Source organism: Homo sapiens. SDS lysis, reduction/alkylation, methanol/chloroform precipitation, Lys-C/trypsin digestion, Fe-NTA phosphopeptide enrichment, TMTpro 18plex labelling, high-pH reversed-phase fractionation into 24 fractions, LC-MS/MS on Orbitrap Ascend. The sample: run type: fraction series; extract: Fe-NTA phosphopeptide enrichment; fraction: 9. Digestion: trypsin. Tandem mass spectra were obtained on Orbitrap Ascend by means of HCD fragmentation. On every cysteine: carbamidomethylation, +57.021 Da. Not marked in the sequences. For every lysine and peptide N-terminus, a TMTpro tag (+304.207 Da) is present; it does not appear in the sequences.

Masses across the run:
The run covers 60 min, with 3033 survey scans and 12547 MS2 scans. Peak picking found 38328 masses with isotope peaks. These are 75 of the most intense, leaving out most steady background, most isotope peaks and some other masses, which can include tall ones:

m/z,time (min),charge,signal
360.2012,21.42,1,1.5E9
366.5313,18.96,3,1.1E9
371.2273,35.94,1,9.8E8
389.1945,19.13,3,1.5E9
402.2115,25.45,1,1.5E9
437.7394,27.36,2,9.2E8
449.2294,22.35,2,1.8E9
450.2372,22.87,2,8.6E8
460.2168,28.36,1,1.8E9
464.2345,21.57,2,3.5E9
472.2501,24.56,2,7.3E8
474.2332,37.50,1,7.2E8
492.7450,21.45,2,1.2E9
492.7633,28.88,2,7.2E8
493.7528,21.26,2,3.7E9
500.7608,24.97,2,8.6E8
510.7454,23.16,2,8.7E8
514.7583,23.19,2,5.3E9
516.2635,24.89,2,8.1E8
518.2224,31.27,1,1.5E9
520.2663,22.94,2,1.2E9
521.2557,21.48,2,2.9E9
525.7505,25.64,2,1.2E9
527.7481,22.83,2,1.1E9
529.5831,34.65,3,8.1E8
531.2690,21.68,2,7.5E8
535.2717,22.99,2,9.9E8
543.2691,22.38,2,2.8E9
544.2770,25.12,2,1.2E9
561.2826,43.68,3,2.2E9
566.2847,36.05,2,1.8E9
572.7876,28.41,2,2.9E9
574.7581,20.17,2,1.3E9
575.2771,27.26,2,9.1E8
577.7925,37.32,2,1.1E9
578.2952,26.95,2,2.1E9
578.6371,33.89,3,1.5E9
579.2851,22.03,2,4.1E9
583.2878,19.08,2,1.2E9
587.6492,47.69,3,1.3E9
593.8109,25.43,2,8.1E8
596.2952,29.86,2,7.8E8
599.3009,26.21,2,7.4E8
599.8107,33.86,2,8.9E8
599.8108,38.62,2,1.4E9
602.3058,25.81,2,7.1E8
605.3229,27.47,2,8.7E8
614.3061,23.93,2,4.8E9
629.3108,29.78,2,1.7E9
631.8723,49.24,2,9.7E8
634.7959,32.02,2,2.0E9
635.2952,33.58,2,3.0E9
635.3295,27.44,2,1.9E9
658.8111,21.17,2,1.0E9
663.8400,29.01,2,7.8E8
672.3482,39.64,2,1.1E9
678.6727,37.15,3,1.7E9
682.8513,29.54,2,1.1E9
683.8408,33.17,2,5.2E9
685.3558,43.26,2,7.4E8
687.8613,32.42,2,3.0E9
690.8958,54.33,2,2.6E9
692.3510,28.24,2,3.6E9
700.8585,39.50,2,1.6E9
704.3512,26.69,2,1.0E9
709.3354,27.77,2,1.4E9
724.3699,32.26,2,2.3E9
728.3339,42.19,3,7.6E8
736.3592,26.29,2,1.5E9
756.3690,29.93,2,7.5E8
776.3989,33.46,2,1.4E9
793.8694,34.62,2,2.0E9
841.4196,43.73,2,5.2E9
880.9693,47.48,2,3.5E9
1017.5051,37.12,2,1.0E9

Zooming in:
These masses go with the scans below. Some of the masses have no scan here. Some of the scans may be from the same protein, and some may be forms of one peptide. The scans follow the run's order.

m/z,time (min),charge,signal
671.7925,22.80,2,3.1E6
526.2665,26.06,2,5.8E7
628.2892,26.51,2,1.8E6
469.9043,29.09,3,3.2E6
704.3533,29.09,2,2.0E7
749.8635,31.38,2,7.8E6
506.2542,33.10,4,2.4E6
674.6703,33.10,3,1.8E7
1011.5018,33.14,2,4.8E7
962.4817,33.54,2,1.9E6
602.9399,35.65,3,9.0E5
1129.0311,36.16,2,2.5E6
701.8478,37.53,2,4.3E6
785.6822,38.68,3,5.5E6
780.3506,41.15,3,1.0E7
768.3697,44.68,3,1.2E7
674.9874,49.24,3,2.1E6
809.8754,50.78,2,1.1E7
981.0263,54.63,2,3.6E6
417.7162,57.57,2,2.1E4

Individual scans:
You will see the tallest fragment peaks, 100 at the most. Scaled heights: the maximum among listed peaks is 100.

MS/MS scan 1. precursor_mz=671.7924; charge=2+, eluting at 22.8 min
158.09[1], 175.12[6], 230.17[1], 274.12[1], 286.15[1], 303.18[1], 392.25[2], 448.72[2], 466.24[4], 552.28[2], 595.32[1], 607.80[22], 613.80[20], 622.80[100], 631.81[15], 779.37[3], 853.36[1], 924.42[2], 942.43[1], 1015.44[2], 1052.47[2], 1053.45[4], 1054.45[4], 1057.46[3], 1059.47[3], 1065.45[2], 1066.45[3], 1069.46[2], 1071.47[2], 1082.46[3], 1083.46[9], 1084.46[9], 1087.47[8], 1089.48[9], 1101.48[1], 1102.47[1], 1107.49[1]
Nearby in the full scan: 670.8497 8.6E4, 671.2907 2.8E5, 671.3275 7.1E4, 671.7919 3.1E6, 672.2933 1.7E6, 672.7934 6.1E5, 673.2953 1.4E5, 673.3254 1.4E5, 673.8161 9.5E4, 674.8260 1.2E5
Best hit: SCAS[+79.9663]SYQR - 0.40 / SCASS[+79.9663]YQR - 0.40
The doubt is over which residue is modified.
Fragment matches, assuming the first:
158.09 → y(1)-NH3
175.12 → y(1)
286.15 → y(2)-NH3
303.18 → y(2)
392.25 → b(1)
466.24 → y(3)
552.28 → b(2)
595.32 → a(3)
622.80 → prec-H3PO4^2+
779.37 → b(5)-H3PO4
853.36 → y(7)-H3PO4
942.43 → b(6)-H3PO4

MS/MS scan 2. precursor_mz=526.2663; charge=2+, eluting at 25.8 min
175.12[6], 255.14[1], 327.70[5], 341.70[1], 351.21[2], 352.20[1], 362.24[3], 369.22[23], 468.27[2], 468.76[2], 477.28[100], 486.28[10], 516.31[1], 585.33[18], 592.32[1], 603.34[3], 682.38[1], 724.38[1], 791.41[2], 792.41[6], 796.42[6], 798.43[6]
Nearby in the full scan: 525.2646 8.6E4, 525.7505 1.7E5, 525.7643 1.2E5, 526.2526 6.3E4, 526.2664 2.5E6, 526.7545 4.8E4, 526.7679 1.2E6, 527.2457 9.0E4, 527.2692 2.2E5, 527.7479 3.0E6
Best hit: GPGS[+79.9663]PPR - 0.99
Fragment matches:
175.12 → y(1)
255.14 → y(2)-NH3
351.21 → y(3)-H2O
352.20 → y(3)-NH3
362.24 → b(1)
369.22 → y(3)
477.28 → prec-H3PO4^2+
516.31 → b(3)
585.33 → b(4)-H3PO4
592.32 → y(6)-H3PO4
682.38 → b(5)-H3PO4

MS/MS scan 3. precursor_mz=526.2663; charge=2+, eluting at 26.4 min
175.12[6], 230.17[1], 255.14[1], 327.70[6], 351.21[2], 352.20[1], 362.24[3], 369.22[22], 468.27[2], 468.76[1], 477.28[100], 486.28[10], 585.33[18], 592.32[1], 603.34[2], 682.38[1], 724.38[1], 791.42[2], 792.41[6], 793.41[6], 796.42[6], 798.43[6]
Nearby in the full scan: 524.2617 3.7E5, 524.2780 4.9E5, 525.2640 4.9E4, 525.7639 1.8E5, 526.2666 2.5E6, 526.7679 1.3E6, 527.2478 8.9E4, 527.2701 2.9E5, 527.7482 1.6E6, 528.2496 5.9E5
The same precursor as scan 2. Shared peaks include that scan's b(1), y(1) and y(3).
Best hit: GPGS[+79.9663]PPR - 0.99
Fragment matches:
175.12 → y(1)
255.14 → y(2)-NH3
351.21 → y(3)-H2O
352.20 → y(3)-NH3
362.24 → b(1)
369.22 → y(3)
477.28 → prec-H3PO4^2+
585.33 → b(4)-H3PO4
592.32 → y(6)-H3PO4
682.38 → b(5)-H3PO4

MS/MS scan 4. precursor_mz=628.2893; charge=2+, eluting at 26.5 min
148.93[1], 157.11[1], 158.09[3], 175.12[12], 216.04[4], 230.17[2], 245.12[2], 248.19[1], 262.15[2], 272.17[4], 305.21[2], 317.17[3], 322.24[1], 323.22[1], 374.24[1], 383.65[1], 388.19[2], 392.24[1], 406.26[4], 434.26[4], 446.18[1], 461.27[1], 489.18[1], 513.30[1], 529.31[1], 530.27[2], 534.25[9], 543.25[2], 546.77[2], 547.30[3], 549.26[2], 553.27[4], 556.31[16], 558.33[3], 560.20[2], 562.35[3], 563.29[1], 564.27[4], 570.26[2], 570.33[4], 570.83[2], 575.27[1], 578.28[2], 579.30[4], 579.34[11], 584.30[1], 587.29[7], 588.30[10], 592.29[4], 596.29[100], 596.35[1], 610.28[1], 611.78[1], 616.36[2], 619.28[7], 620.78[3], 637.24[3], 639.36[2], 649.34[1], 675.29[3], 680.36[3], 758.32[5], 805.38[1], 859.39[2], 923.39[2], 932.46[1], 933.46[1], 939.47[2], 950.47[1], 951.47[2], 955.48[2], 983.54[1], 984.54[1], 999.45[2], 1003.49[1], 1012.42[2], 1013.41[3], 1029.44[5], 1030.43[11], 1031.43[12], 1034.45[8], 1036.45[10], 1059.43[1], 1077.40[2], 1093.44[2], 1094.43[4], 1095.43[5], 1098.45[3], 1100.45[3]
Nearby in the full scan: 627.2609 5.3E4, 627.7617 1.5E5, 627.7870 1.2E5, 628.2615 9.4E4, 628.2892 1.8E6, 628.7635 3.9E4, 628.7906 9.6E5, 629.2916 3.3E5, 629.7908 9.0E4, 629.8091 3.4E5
Best hit: EM[+15.9949]VY[+79.9663]ASR - 0.90
Fragment matches:
157.11 → y(1)-H2O
158.09 → y(1)-NH3
175.12 → y(1)
216.04 → immonium Y(ph)
245.12 → y(2)-NH3
262.15 → y(2)
305.21 → intact tag
406.26 → a(1)
434.26 → b(1)
579.30 → prec-H3PO4^2+
596.29 → prec-CH4SO^2+
616.36 → b(3)-CH4SO
619.28 → prec-H2O^2+
675.29 → y(5)
680.36 → b(3)
758.32 → y(6)-CH4SO
859.39 → b(4)-CH4SO
923.39 → b(4)

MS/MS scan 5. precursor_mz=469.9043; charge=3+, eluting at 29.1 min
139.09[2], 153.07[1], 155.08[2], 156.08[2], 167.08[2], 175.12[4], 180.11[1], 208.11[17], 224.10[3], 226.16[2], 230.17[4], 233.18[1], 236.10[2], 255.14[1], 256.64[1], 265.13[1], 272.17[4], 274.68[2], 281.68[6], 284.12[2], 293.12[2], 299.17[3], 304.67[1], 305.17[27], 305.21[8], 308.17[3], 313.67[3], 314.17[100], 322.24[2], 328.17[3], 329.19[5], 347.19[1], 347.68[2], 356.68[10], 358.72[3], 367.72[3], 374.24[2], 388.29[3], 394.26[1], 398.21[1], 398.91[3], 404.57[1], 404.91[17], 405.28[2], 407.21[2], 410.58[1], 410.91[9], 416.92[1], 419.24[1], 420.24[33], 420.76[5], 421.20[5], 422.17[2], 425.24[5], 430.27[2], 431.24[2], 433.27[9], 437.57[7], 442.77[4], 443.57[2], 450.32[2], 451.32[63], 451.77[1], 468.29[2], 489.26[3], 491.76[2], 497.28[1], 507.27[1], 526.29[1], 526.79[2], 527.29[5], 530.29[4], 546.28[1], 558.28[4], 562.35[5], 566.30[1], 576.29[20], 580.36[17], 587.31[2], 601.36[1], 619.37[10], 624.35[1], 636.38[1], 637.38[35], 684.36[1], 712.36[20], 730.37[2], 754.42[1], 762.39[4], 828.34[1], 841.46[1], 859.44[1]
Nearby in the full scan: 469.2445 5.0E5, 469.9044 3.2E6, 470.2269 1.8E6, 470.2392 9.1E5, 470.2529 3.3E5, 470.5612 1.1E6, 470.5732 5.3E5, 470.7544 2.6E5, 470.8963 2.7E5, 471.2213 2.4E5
Best hit: DSS[+79.9663]PGEK - 0.98
Fragment matches:
226.16 → y(1)^2+
281.68 → y(2)-H2O^2+
284.12 → int PGE
305.21 → intact tag
367.72 → y(4)^2+
420.24 → b(1)
451.32 → y(1)
489.26 → b(2)-H2O
507.27 → b(2)
562.35 → y(2)-H2O
576.29 → b(3)-H3PO4
580.36 → y(2)
619.37 → y(3)-H2O
637.38 → y(3)
730.37 → b(5)-H3PO4
828.34 → b(5)

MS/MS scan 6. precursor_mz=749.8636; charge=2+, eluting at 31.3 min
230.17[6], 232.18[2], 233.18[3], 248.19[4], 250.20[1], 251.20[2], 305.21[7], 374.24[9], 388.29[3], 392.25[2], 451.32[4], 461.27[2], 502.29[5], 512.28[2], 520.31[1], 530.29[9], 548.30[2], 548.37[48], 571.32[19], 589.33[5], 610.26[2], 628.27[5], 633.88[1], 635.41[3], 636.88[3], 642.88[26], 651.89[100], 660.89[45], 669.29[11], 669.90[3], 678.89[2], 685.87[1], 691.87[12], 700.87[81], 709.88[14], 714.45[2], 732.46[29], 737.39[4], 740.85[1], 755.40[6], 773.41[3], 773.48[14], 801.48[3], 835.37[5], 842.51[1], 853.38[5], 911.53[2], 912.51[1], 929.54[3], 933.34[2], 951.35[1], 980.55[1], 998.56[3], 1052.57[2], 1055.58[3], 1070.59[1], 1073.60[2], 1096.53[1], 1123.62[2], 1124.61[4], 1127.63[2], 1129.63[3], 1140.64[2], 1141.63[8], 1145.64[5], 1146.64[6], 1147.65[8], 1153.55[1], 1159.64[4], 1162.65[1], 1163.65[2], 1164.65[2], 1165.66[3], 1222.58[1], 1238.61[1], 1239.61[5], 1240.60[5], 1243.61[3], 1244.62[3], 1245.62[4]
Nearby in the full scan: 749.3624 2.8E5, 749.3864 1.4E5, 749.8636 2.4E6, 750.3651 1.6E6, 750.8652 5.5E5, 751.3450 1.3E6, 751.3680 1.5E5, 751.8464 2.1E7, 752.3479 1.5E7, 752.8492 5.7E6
Best hit: S[+79.9663]QS[+79.9663]PSPK - 0.99
Fragment matches:
305.21 → intact tag
451.32 → y(1)
502.29 → b(2)-H3PO4
548.37 → y(2)
635.41 → y(3)
669.29 → b(3)-H3PO4
700.87 → prec-H3PO4^2+
714.45 → y(4)-H2O
732.46 → y(4)
740.85 → prec-H2O^2+
801.48 → y(5)-H3PO4
853.38 → b(5)-H3PO4
929.54 → y(6)-H3PO4
933.34 → b(5)-H2O
951.35 → b(5)

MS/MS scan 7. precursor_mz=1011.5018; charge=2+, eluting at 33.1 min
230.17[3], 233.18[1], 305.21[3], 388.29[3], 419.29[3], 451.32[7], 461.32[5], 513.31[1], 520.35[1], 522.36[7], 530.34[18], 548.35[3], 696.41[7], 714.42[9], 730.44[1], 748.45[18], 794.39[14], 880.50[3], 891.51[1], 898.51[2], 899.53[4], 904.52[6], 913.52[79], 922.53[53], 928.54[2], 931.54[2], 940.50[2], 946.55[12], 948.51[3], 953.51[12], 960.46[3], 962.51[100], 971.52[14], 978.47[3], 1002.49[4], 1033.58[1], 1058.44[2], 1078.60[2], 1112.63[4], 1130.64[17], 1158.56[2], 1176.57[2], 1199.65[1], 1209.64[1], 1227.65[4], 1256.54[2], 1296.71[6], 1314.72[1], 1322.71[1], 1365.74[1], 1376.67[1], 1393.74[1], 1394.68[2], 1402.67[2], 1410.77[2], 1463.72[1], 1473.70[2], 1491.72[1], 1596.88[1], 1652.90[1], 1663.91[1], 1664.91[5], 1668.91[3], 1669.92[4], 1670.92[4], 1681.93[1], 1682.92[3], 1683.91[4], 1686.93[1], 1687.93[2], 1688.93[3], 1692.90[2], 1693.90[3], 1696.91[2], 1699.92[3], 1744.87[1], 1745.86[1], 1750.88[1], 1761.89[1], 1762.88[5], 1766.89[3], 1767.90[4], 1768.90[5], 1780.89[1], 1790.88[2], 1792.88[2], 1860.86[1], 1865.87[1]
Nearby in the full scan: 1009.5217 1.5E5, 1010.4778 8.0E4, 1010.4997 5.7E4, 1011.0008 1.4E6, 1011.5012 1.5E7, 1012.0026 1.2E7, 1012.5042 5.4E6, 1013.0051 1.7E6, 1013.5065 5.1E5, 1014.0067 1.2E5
Best hit: RS[+79.9663]PS[+79.9663]PSPTPEAK - 0.98
Fragment matches:
305.21 → intact tag
451.32 → y(1)
461.32 → b(1)
522.36 → y(2)
530.34 → b(2)-H3PO4
730.44 → y(4)-H2O
748.45 → y(4)
794.39 → b(4)-H3PO4
928.54 → y(6)-H2O
946.55 → y(6)
962.51 → prec-H3PO4^2+
978.47 → b(6)-H3PO4
1002.49 → prec-H2O^2+
1033.58 → y(7)
1058.44 → b(6)-H2O
1112.63 → y(8)-H2O
1130.64 → y(8)
1176.57 → b(8)-H3PO4
1199.65 → y(9)-H3PO4
1256.54 → b(8)-H2O
1296.71 → y(10)-H3PO4
1376.67 → y(10)-H2O
1394.68 → y(10)
1402.67 → b(10)-H3PO4
1463.72 → y(11)-H3PO4
1473.70 → b(11)-H3PO4

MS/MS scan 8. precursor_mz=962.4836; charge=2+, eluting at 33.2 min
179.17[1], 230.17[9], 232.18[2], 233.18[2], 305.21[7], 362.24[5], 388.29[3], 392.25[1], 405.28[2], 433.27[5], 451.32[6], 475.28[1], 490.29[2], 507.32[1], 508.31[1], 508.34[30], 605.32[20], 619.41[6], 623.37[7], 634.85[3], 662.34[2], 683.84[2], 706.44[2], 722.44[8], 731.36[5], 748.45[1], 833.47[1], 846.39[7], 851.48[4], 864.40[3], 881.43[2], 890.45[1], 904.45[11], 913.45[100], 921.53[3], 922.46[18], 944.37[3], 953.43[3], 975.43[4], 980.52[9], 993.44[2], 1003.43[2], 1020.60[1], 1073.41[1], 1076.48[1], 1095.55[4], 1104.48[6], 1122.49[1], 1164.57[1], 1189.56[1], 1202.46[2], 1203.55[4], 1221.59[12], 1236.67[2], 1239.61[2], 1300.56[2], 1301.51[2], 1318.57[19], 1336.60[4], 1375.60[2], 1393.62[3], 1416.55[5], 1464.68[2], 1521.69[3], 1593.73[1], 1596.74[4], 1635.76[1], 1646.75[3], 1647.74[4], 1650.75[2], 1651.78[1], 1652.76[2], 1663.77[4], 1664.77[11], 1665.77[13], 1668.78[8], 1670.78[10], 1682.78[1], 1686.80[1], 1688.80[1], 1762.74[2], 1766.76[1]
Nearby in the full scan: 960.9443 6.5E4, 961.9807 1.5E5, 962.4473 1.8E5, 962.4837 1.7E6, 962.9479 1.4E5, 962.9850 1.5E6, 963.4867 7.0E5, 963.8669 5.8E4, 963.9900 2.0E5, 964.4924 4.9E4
Best hit: ST[+79.9663]DSEVSQSPAK - 0.75 / STDS[+79.9663]EVSQSPAK - 0.10 / S[+79.9663]TDSEVSQSPAK - 0.05
The doubt is over which residue is modified.
Fragment matches, assuming the first:
305.21 → intact tag
392.25 → b(1)
451.32 → y(1)
475.28 → b(2)-H3PO4
619.41 → y(3)
706.44 → y(4)
921.53 → y(6)
975.43 → a(6)
1003.43 → b(6)
1020.60 → y(7)
1236.67 → y(9)

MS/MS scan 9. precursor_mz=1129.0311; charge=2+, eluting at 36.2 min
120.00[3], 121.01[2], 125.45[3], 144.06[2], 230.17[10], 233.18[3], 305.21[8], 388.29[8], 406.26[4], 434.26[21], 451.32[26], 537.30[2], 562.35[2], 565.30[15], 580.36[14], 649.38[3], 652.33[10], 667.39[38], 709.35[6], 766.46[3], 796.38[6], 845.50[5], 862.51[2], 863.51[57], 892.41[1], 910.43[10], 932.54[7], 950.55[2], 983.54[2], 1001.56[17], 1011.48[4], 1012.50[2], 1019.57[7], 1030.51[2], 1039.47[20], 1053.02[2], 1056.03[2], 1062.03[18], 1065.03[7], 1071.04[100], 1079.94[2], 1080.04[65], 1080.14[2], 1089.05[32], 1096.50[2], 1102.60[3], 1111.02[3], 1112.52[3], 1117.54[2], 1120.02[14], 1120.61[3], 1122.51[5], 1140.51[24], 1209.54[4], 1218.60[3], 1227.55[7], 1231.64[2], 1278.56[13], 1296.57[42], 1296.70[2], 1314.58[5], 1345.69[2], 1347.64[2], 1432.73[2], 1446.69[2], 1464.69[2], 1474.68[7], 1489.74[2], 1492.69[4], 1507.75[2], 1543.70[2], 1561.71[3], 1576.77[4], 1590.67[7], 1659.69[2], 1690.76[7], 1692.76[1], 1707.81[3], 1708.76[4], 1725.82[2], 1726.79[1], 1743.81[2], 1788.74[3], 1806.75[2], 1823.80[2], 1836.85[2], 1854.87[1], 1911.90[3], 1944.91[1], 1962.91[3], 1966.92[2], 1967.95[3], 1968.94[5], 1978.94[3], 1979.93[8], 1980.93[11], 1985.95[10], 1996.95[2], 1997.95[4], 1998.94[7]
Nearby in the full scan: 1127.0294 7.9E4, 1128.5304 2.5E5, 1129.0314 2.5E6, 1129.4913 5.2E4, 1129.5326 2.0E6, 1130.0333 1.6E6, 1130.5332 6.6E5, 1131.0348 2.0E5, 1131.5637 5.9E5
Best hit: EMSGSNETSS[+79.9663]PVSEK - 0.99
Fragment matches:
305.21 → intact tag
406.26 → a(1)
434.26 → b(1)
451.32 → y(1)
537.30 → a(2)
562.35 → y(2)-H2O
565.30 → b(2)
580.36 → y(2)
649.38 → y(3)-H2O
652.33 → b(3)
667.39 → y(3)
709.35 → b(4)
766.46 → y(4)
796.38 → b(5)
845.50 → y(5)-H2O
863.51 → y(5)
892.41 → b(6)-H2O
910.43 → b(6)
932.54 → y(6)-H3PO4
1011.48 → a(7)
1012.50 → y(6)-H2O
1019.57 → y(7)-H3PO4
1030.51 → y(6)
1039.47 → b(7)
1080.04 → prec-H3PO4^2+
1112.52 → a(8)
1117.54 → y(7)
1120.02 → prec-H2O^2+
1120.61 → y(8)-H3PO4
1122.51 → b(8)-H2O
1140.51 → b(8)
1209.54 → b(9)-H2O
1218.60 → y(8)
1227.55 → b(9)
1296.57 → b(10)-H3PO4
1347.64 → y(9)
1492.69 → b(12)-H3PO4
1507.75 → y(12)-H3PO4
1590.67 → b(12)
1659.69 → b(13)-H2O
1692.76 → y(13)
1708.76 → b(14)-H3PO4
1725.82 → y(14)-H3PO4
1788.74 → b(14)-H2O
1806.75 → b(14)
1823.80 → y(14)

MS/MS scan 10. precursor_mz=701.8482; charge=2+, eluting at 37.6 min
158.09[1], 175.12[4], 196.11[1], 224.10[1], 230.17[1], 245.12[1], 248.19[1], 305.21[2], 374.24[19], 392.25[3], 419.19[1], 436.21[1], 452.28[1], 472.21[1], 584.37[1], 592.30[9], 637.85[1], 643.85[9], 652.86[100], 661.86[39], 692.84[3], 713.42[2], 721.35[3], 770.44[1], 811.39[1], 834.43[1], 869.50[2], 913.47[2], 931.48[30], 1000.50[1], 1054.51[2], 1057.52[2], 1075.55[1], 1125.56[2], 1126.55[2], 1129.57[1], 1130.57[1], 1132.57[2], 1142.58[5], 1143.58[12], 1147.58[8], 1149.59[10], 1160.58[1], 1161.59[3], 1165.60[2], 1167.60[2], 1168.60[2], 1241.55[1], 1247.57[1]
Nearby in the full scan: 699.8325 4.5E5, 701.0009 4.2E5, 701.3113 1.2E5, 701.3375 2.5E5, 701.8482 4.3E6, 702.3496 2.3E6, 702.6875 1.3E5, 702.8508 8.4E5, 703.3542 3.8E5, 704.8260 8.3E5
Best hit: S[+79.9663]PLEGVSSSR - 0.99
Fragment matches:
158.09 → y(1)-NH3
175.12 → y(1)
245.12 → y(2)-NH3
305.21 → intact tag
419.19 → y(4)-NH3
436.21 → y(4)
472.21 → b(1)
584.37 → b(3)-H3PO4
592.30 → y(6)
652.86 → prec-H3PO4^2+
692.84 → prec-H2O^2+
713.42 → b(4)-H3PO4
721.35 → y(7)
770.44 → b(5)-H3PO4
811.39 → b(4)
834.43 → y(8)
869.50 → b(6)-H3PO4
913.47 → y(9)-H2O
931.48 → y(9)
1054.51 → b(7)

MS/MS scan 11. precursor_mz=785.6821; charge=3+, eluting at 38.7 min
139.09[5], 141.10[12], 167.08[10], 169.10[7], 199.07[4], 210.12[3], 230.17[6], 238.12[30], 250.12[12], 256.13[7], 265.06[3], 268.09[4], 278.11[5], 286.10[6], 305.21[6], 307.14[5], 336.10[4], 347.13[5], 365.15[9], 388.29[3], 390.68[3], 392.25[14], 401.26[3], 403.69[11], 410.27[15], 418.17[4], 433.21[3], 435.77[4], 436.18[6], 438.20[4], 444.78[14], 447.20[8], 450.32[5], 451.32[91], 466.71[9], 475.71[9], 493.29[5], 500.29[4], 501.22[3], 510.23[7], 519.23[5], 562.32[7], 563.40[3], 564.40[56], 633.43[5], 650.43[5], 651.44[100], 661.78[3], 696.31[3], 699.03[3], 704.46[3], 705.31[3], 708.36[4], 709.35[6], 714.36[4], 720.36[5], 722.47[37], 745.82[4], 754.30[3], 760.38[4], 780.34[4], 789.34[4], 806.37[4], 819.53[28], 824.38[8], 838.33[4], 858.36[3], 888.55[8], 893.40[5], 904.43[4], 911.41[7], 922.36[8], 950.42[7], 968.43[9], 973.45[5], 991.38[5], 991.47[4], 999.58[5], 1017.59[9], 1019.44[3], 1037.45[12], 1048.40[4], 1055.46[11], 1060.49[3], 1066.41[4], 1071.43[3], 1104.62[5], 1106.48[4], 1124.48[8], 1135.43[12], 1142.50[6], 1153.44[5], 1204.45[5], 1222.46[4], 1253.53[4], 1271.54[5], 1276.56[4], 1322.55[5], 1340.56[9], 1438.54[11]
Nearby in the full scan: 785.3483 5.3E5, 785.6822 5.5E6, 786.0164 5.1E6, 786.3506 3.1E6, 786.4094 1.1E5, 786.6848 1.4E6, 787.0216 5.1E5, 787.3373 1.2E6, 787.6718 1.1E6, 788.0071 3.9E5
Best hit: STS[+79.9663]M[+15.9949]DSGSSES[+79.9663]PASLK - 0.95
Fragment matches:
141.10 → int PA-CO
169.10 → int PA
238.12 → int PAS-H2O
256.13 → int PAS
265.06 → int S[+79.9663]P
305.21 → intact tag
336.10 → int S[+79.9663]PA
392.25 → b(1)
401.26 → y(5)-H2O^2+
410.27 → y(5)^2+
444.78 → y(6)-H3PO4^2+
451.32 → y(1)
493.29 → b(2)
562.32 → b(3)-H3PO4
564.40 → y(2)
633.43 → y(3)-H2O
651.44 → y(3)
704.46 → y(4)-H2O
709.35 → b(4)-H3PO4
722.47 → y(4)
819.53 → y(5)
824.38 → b(5)-H3PO4
858.36 → b(5)-CH4SO
888.55 → y(6)-H3PO4
911.41 → b(6)-H3PO4
922.36 → b(5)
968.43 → b(7)-H3PO4
991.38 → b(6)-H2O
1017.59 → y(7)-H3PO4
1048.40 → b(7)-H2O
1055.46 → b(8)-H3PO4
1066.41 → b(7)
1104.62 → y(8)-H3PO4
1135.43 → b(8)-H2O
1142.50 → b(9)-H3PO4
1153.44 → b(8)
1222.46 → b(9)-H2O
1271.54 → b(10)-H3PO4
1438.54 → b(11)-H3PO4

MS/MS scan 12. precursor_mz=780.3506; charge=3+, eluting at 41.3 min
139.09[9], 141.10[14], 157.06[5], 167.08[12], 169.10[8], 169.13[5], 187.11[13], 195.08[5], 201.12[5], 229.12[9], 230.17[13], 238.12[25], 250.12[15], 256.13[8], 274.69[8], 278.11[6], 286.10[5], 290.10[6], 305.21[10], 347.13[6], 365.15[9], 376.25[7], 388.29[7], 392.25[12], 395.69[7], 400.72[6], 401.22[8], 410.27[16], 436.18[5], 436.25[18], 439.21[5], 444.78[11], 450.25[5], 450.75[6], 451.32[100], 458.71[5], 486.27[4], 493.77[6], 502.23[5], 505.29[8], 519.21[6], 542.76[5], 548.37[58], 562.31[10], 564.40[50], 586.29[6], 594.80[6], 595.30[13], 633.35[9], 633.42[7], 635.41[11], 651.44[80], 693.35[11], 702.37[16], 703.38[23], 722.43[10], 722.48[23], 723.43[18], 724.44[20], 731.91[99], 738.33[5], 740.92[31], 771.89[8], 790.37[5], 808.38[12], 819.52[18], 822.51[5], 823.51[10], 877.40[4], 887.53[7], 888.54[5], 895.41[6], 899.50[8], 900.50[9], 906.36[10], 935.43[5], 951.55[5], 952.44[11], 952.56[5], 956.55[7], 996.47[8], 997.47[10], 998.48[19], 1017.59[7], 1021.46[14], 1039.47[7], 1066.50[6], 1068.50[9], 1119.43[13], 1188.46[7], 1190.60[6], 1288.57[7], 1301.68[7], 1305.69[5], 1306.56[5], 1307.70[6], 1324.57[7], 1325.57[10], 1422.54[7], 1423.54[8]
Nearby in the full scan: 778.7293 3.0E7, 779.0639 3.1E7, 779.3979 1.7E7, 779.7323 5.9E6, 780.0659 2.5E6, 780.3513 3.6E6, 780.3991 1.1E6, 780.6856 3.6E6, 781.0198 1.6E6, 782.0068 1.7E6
Relative to scan 11, the neutral mass is about 15.99 Da lighter. Recurring here: scan 11's b(1), y(1), y(2), y(3), y(4), y(5) and y(5)^2+. Shifted by that mass: that scan's b(5) to 906.36.
Best hit: STS[+79.9663]MDSGSSES[+79.9663]PASLK - 0.65 / ST[+79.9663]SMDSGSSES[+79.9663]PASLK - 0.30
The doubt is over which residue is modified.
Fragment matches, assuming the first:
238.12 → int PAS-H2O
256.13 → int PAS
305.21 → intact tag
392.25 → b(1)
410.27 → y(5)^2+
444.78 → y(6)-H3PO4^2+
451.32 → y(1)
493.77 → y(6)^2+
562.31 → b(3)-H3PO4
564.40 → y(2)
633.42 → y(3)-H2O
651.44 → y(3)
693.35 → b(4)-H3PO4
722.48 → y(4)
808.38 → b(5)-H3PO4
819.52 → y(5)
888.54 → y(6)-H3PO4
895.41 → b(6)-H3PO4
906.36 → b(5)
952.44 → b(7)-H3PO4
1017.59 → y(7)-H3PO4
1039.47 → b(8)-H3PO4
1119.43 → b(8)-H2O
1422.54 → b(11)-H3PO4
1423.54 → b(11)-H3PO4 isotope

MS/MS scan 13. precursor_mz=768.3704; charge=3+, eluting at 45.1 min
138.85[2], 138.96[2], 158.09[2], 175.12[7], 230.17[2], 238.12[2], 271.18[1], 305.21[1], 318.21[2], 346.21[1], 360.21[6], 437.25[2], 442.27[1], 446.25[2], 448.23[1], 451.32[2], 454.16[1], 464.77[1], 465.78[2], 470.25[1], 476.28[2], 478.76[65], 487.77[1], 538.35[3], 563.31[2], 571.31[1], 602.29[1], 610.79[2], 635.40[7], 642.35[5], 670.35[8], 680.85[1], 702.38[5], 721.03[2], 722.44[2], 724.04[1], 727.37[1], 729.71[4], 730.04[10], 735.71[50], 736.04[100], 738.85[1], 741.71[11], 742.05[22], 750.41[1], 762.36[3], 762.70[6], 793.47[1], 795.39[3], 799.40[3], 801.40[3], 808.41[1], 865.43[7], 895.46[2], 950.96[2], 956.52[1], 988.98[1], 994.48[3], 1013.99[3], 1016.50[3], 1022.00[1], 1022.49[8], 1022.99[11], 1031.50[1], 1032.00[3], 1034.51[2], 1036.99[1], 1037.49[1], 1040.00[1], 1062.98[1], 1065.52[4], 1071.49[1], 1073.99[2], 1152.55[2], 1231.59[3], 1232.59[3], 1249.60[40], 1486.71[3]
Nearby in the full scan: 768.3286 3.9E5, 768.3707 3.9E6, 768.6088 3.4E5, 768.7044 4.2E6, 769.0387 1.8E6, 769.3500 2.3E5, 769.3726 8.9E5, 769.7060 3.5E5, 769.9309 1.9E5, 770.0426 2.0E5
Best hit: GNSRPGT[+79.9663]PSAEGGSTSSTLR - 0.99
Fragment matches:
158.09 → y(1)-NH3
175.12 → y(1)
271.18 → y(2)-NH3
305.21 → intact tag
360.21 → b(4)^2+
437.25 → b(6)^2+
476.28 → b(2)
478.76 → b(7)-H3PO4^2+
563.31 → b(3)
610.79 → b(9)-H2O^2+
702.38 → b(4)-NH3
735.71 → prec-H3PO4^3+
736.04 → prec-H3PO4^3+ isotope
762.36 → prec-H2O^3+
762.70 → prec-NH3^3+
808.41 → y(8)
865.43 → y(9)
956.52 → b(7)-H3PO4
994.48 → y(10)
1065.52 → y(11)
1152.55 → y(12)
1231.59 → y(13)-H2O
1232.59 → y(13)-H2O isotope
1249.60 → y(13)
1486.71 → y(16)-H3PO4

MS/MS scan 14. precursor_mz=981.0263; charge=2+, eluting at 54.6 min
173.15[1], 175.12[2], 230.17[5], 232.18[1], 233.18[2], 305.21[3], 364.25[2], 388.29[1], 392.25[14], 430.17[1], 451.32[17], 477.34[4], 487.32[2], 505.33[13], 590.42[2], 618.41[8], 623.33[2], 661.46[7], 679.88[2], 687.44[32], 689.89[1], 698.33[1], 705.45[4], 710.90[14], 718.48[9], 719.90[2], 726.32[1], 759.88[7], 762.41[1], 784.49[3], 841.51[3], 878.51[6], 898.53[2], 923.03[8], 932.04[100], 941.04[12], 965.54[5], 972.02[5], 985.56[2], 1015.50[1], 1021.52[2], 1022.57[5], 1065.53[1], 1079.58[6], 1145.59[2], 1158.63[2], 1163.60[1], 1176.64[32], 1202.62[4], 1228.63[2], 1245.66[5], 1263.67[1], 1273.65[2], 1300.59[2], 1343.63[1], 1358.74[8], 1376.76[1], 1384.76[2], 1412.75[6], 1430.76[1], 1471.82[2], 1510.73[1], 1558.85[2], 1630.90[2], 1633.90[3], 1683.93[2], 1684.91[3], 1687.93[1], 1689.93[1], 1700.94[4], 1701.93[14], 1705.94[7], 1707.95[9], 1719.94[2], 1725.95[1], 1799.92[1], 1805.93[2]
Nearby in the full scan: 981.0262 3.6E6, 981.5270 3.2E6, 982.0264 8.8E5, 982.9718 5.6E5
Best hit: SILS[+79.9663]PGGSCGPIK - 0.99
Fragment matches:
305.21 → intact tag
364.25 → a(1)
392.25 → b(1)
451.32 → y(1)
477.34 → a(2)
487.32 → b(2)-H2O
505.33 → b(2)
590.42 → a(3)
618.41 → b(3)
623.33 → y(10)-H3PO4^2+
661.46 → y(3)
679.88 → y(11)-H3PO4^2+
687.44 → b(4)-H3PO4
718.48 → y(4)
784.49 → b(5)-H3PO4
841.51 → b(6)-H3PO4
878.51 → y(5)
898.53 → b(7)-H3PO4
932.04 → prec-H3PO4^2+
965.54 → y(6)
972.02 → prec-H2O^2+
985.56 → b(8)-H3PO4
1022.57 → y(7)
1065.53 → b(8)-H2O
1079.58 → y(8)
1145.59 → b(9)-H3PO4
1158.63 → y(9)-H2O
1176.64 → y(9)
1202.62 → b(10)-H3PO4
1245.66 → y(10)-H3PO4
1300.59 → b(10)
1343.63 → y(10)
1358.74 → y(11)-H3PO4
1412.75 → b(12)-H3PO4
1471.82 → y(12)-H3PO4
1510.73 → b(12)

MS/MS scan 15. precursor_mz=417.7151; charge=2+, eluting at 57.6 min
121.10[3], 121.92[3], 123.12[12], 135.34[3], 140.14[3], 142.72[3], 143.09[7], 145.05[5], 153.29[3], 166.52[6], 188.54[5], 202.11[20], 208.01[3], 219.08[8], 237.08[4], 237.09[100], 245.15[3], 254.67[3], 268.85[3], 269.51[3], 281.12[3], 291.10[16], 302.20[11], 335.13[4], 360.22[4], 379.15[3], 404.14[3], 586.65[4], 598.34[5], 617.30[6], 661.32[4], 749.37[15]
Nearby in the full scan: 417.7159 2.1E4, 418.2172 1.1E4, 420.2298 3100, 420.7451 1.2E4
Best hit: unknown

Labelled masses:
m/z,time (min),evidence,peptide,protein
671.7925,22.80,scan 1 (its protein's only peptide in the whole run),SCAS[+79.9663]SYQR (only a guess),"FNIP1, if the peptide is right (rests on one peptide)"
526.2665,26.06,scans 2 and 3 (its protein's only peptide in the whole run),GPGS[+79.9663]PPR,RUSC2 (or a close relative) (rests on one peptide)
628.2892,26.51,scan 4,EM[+15.9949]VY[+79.9663]ASR,SRCIN1
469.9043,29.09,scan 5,DSS[+79.9663]PGEK,SCAF11
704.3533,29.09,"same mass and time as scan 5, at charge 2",DSS[+79.9663]PGEK,SCAF11
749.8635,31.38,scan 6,S[+79.9663]QS[+79.9663]PSPK,SCAF11
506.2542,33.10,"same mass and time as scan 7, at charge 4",RS[+79.9663]PS[+79.9663]PSPTPEAK,SMARCC2
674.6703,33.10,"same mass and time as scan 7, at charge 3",RS[+79.9663]PS[+79.9663]PSPTPEAK,SMARCC2
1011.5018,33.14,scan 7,RS[+79.9663]PS[+79.9663]PSPTPEAK,SMARCC2
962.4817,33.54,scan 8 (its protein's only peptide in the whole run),ST[+79.9663]DSEVSQSPAK (site uncertain),CNOT3 (rests on one peptide)
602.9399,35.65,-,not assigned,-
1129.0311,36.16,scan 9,EMSGSNETSS[+79.9663]PVSEK,SRCIN1
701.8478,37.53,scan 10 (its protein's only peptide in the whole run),S[+79.9663]PLEGVSSSR,DGUOK (rests on one peptide)
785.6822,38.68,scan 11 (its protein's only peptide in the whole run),STS[+79.9663]M[+15.9949]DSGSSES[+79.9663]PASLK,ITSN1 (rests on one peptide)
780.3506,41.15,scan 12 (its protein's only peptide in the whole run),STS[+79.9663]MDSGSSES[+79.9663]PASLK (site uncertain),ITSN1 (rests on one peptide)
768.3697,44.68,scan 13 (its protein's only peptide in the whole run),GNSRPGT[+79.9663]PSAEGGSTSSTLR,GTF2F1 (rests on one peptide)
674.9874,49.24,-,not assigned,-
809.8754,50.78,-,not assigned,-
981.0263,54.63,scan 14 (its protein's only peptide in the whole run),SILS[+79.9663]PGGSCGPIK,GTF2I (rests on one peptide)
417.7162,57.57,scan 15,not assigned,-

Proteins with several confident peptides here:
- Scans 4 and 9: 2 peptides of SRC kinase signaling inhibitor 1 (SRCIN1, Q9C0H9). These scans cover residues 280-286 and 1146-1160 of its 1183 residues.
- Scans 5 and 6: 2 peptides of Protein SCAF11 (SCAF11, Q99590). These scans cover residues 830-836 and 900-906 of its 1463 residues.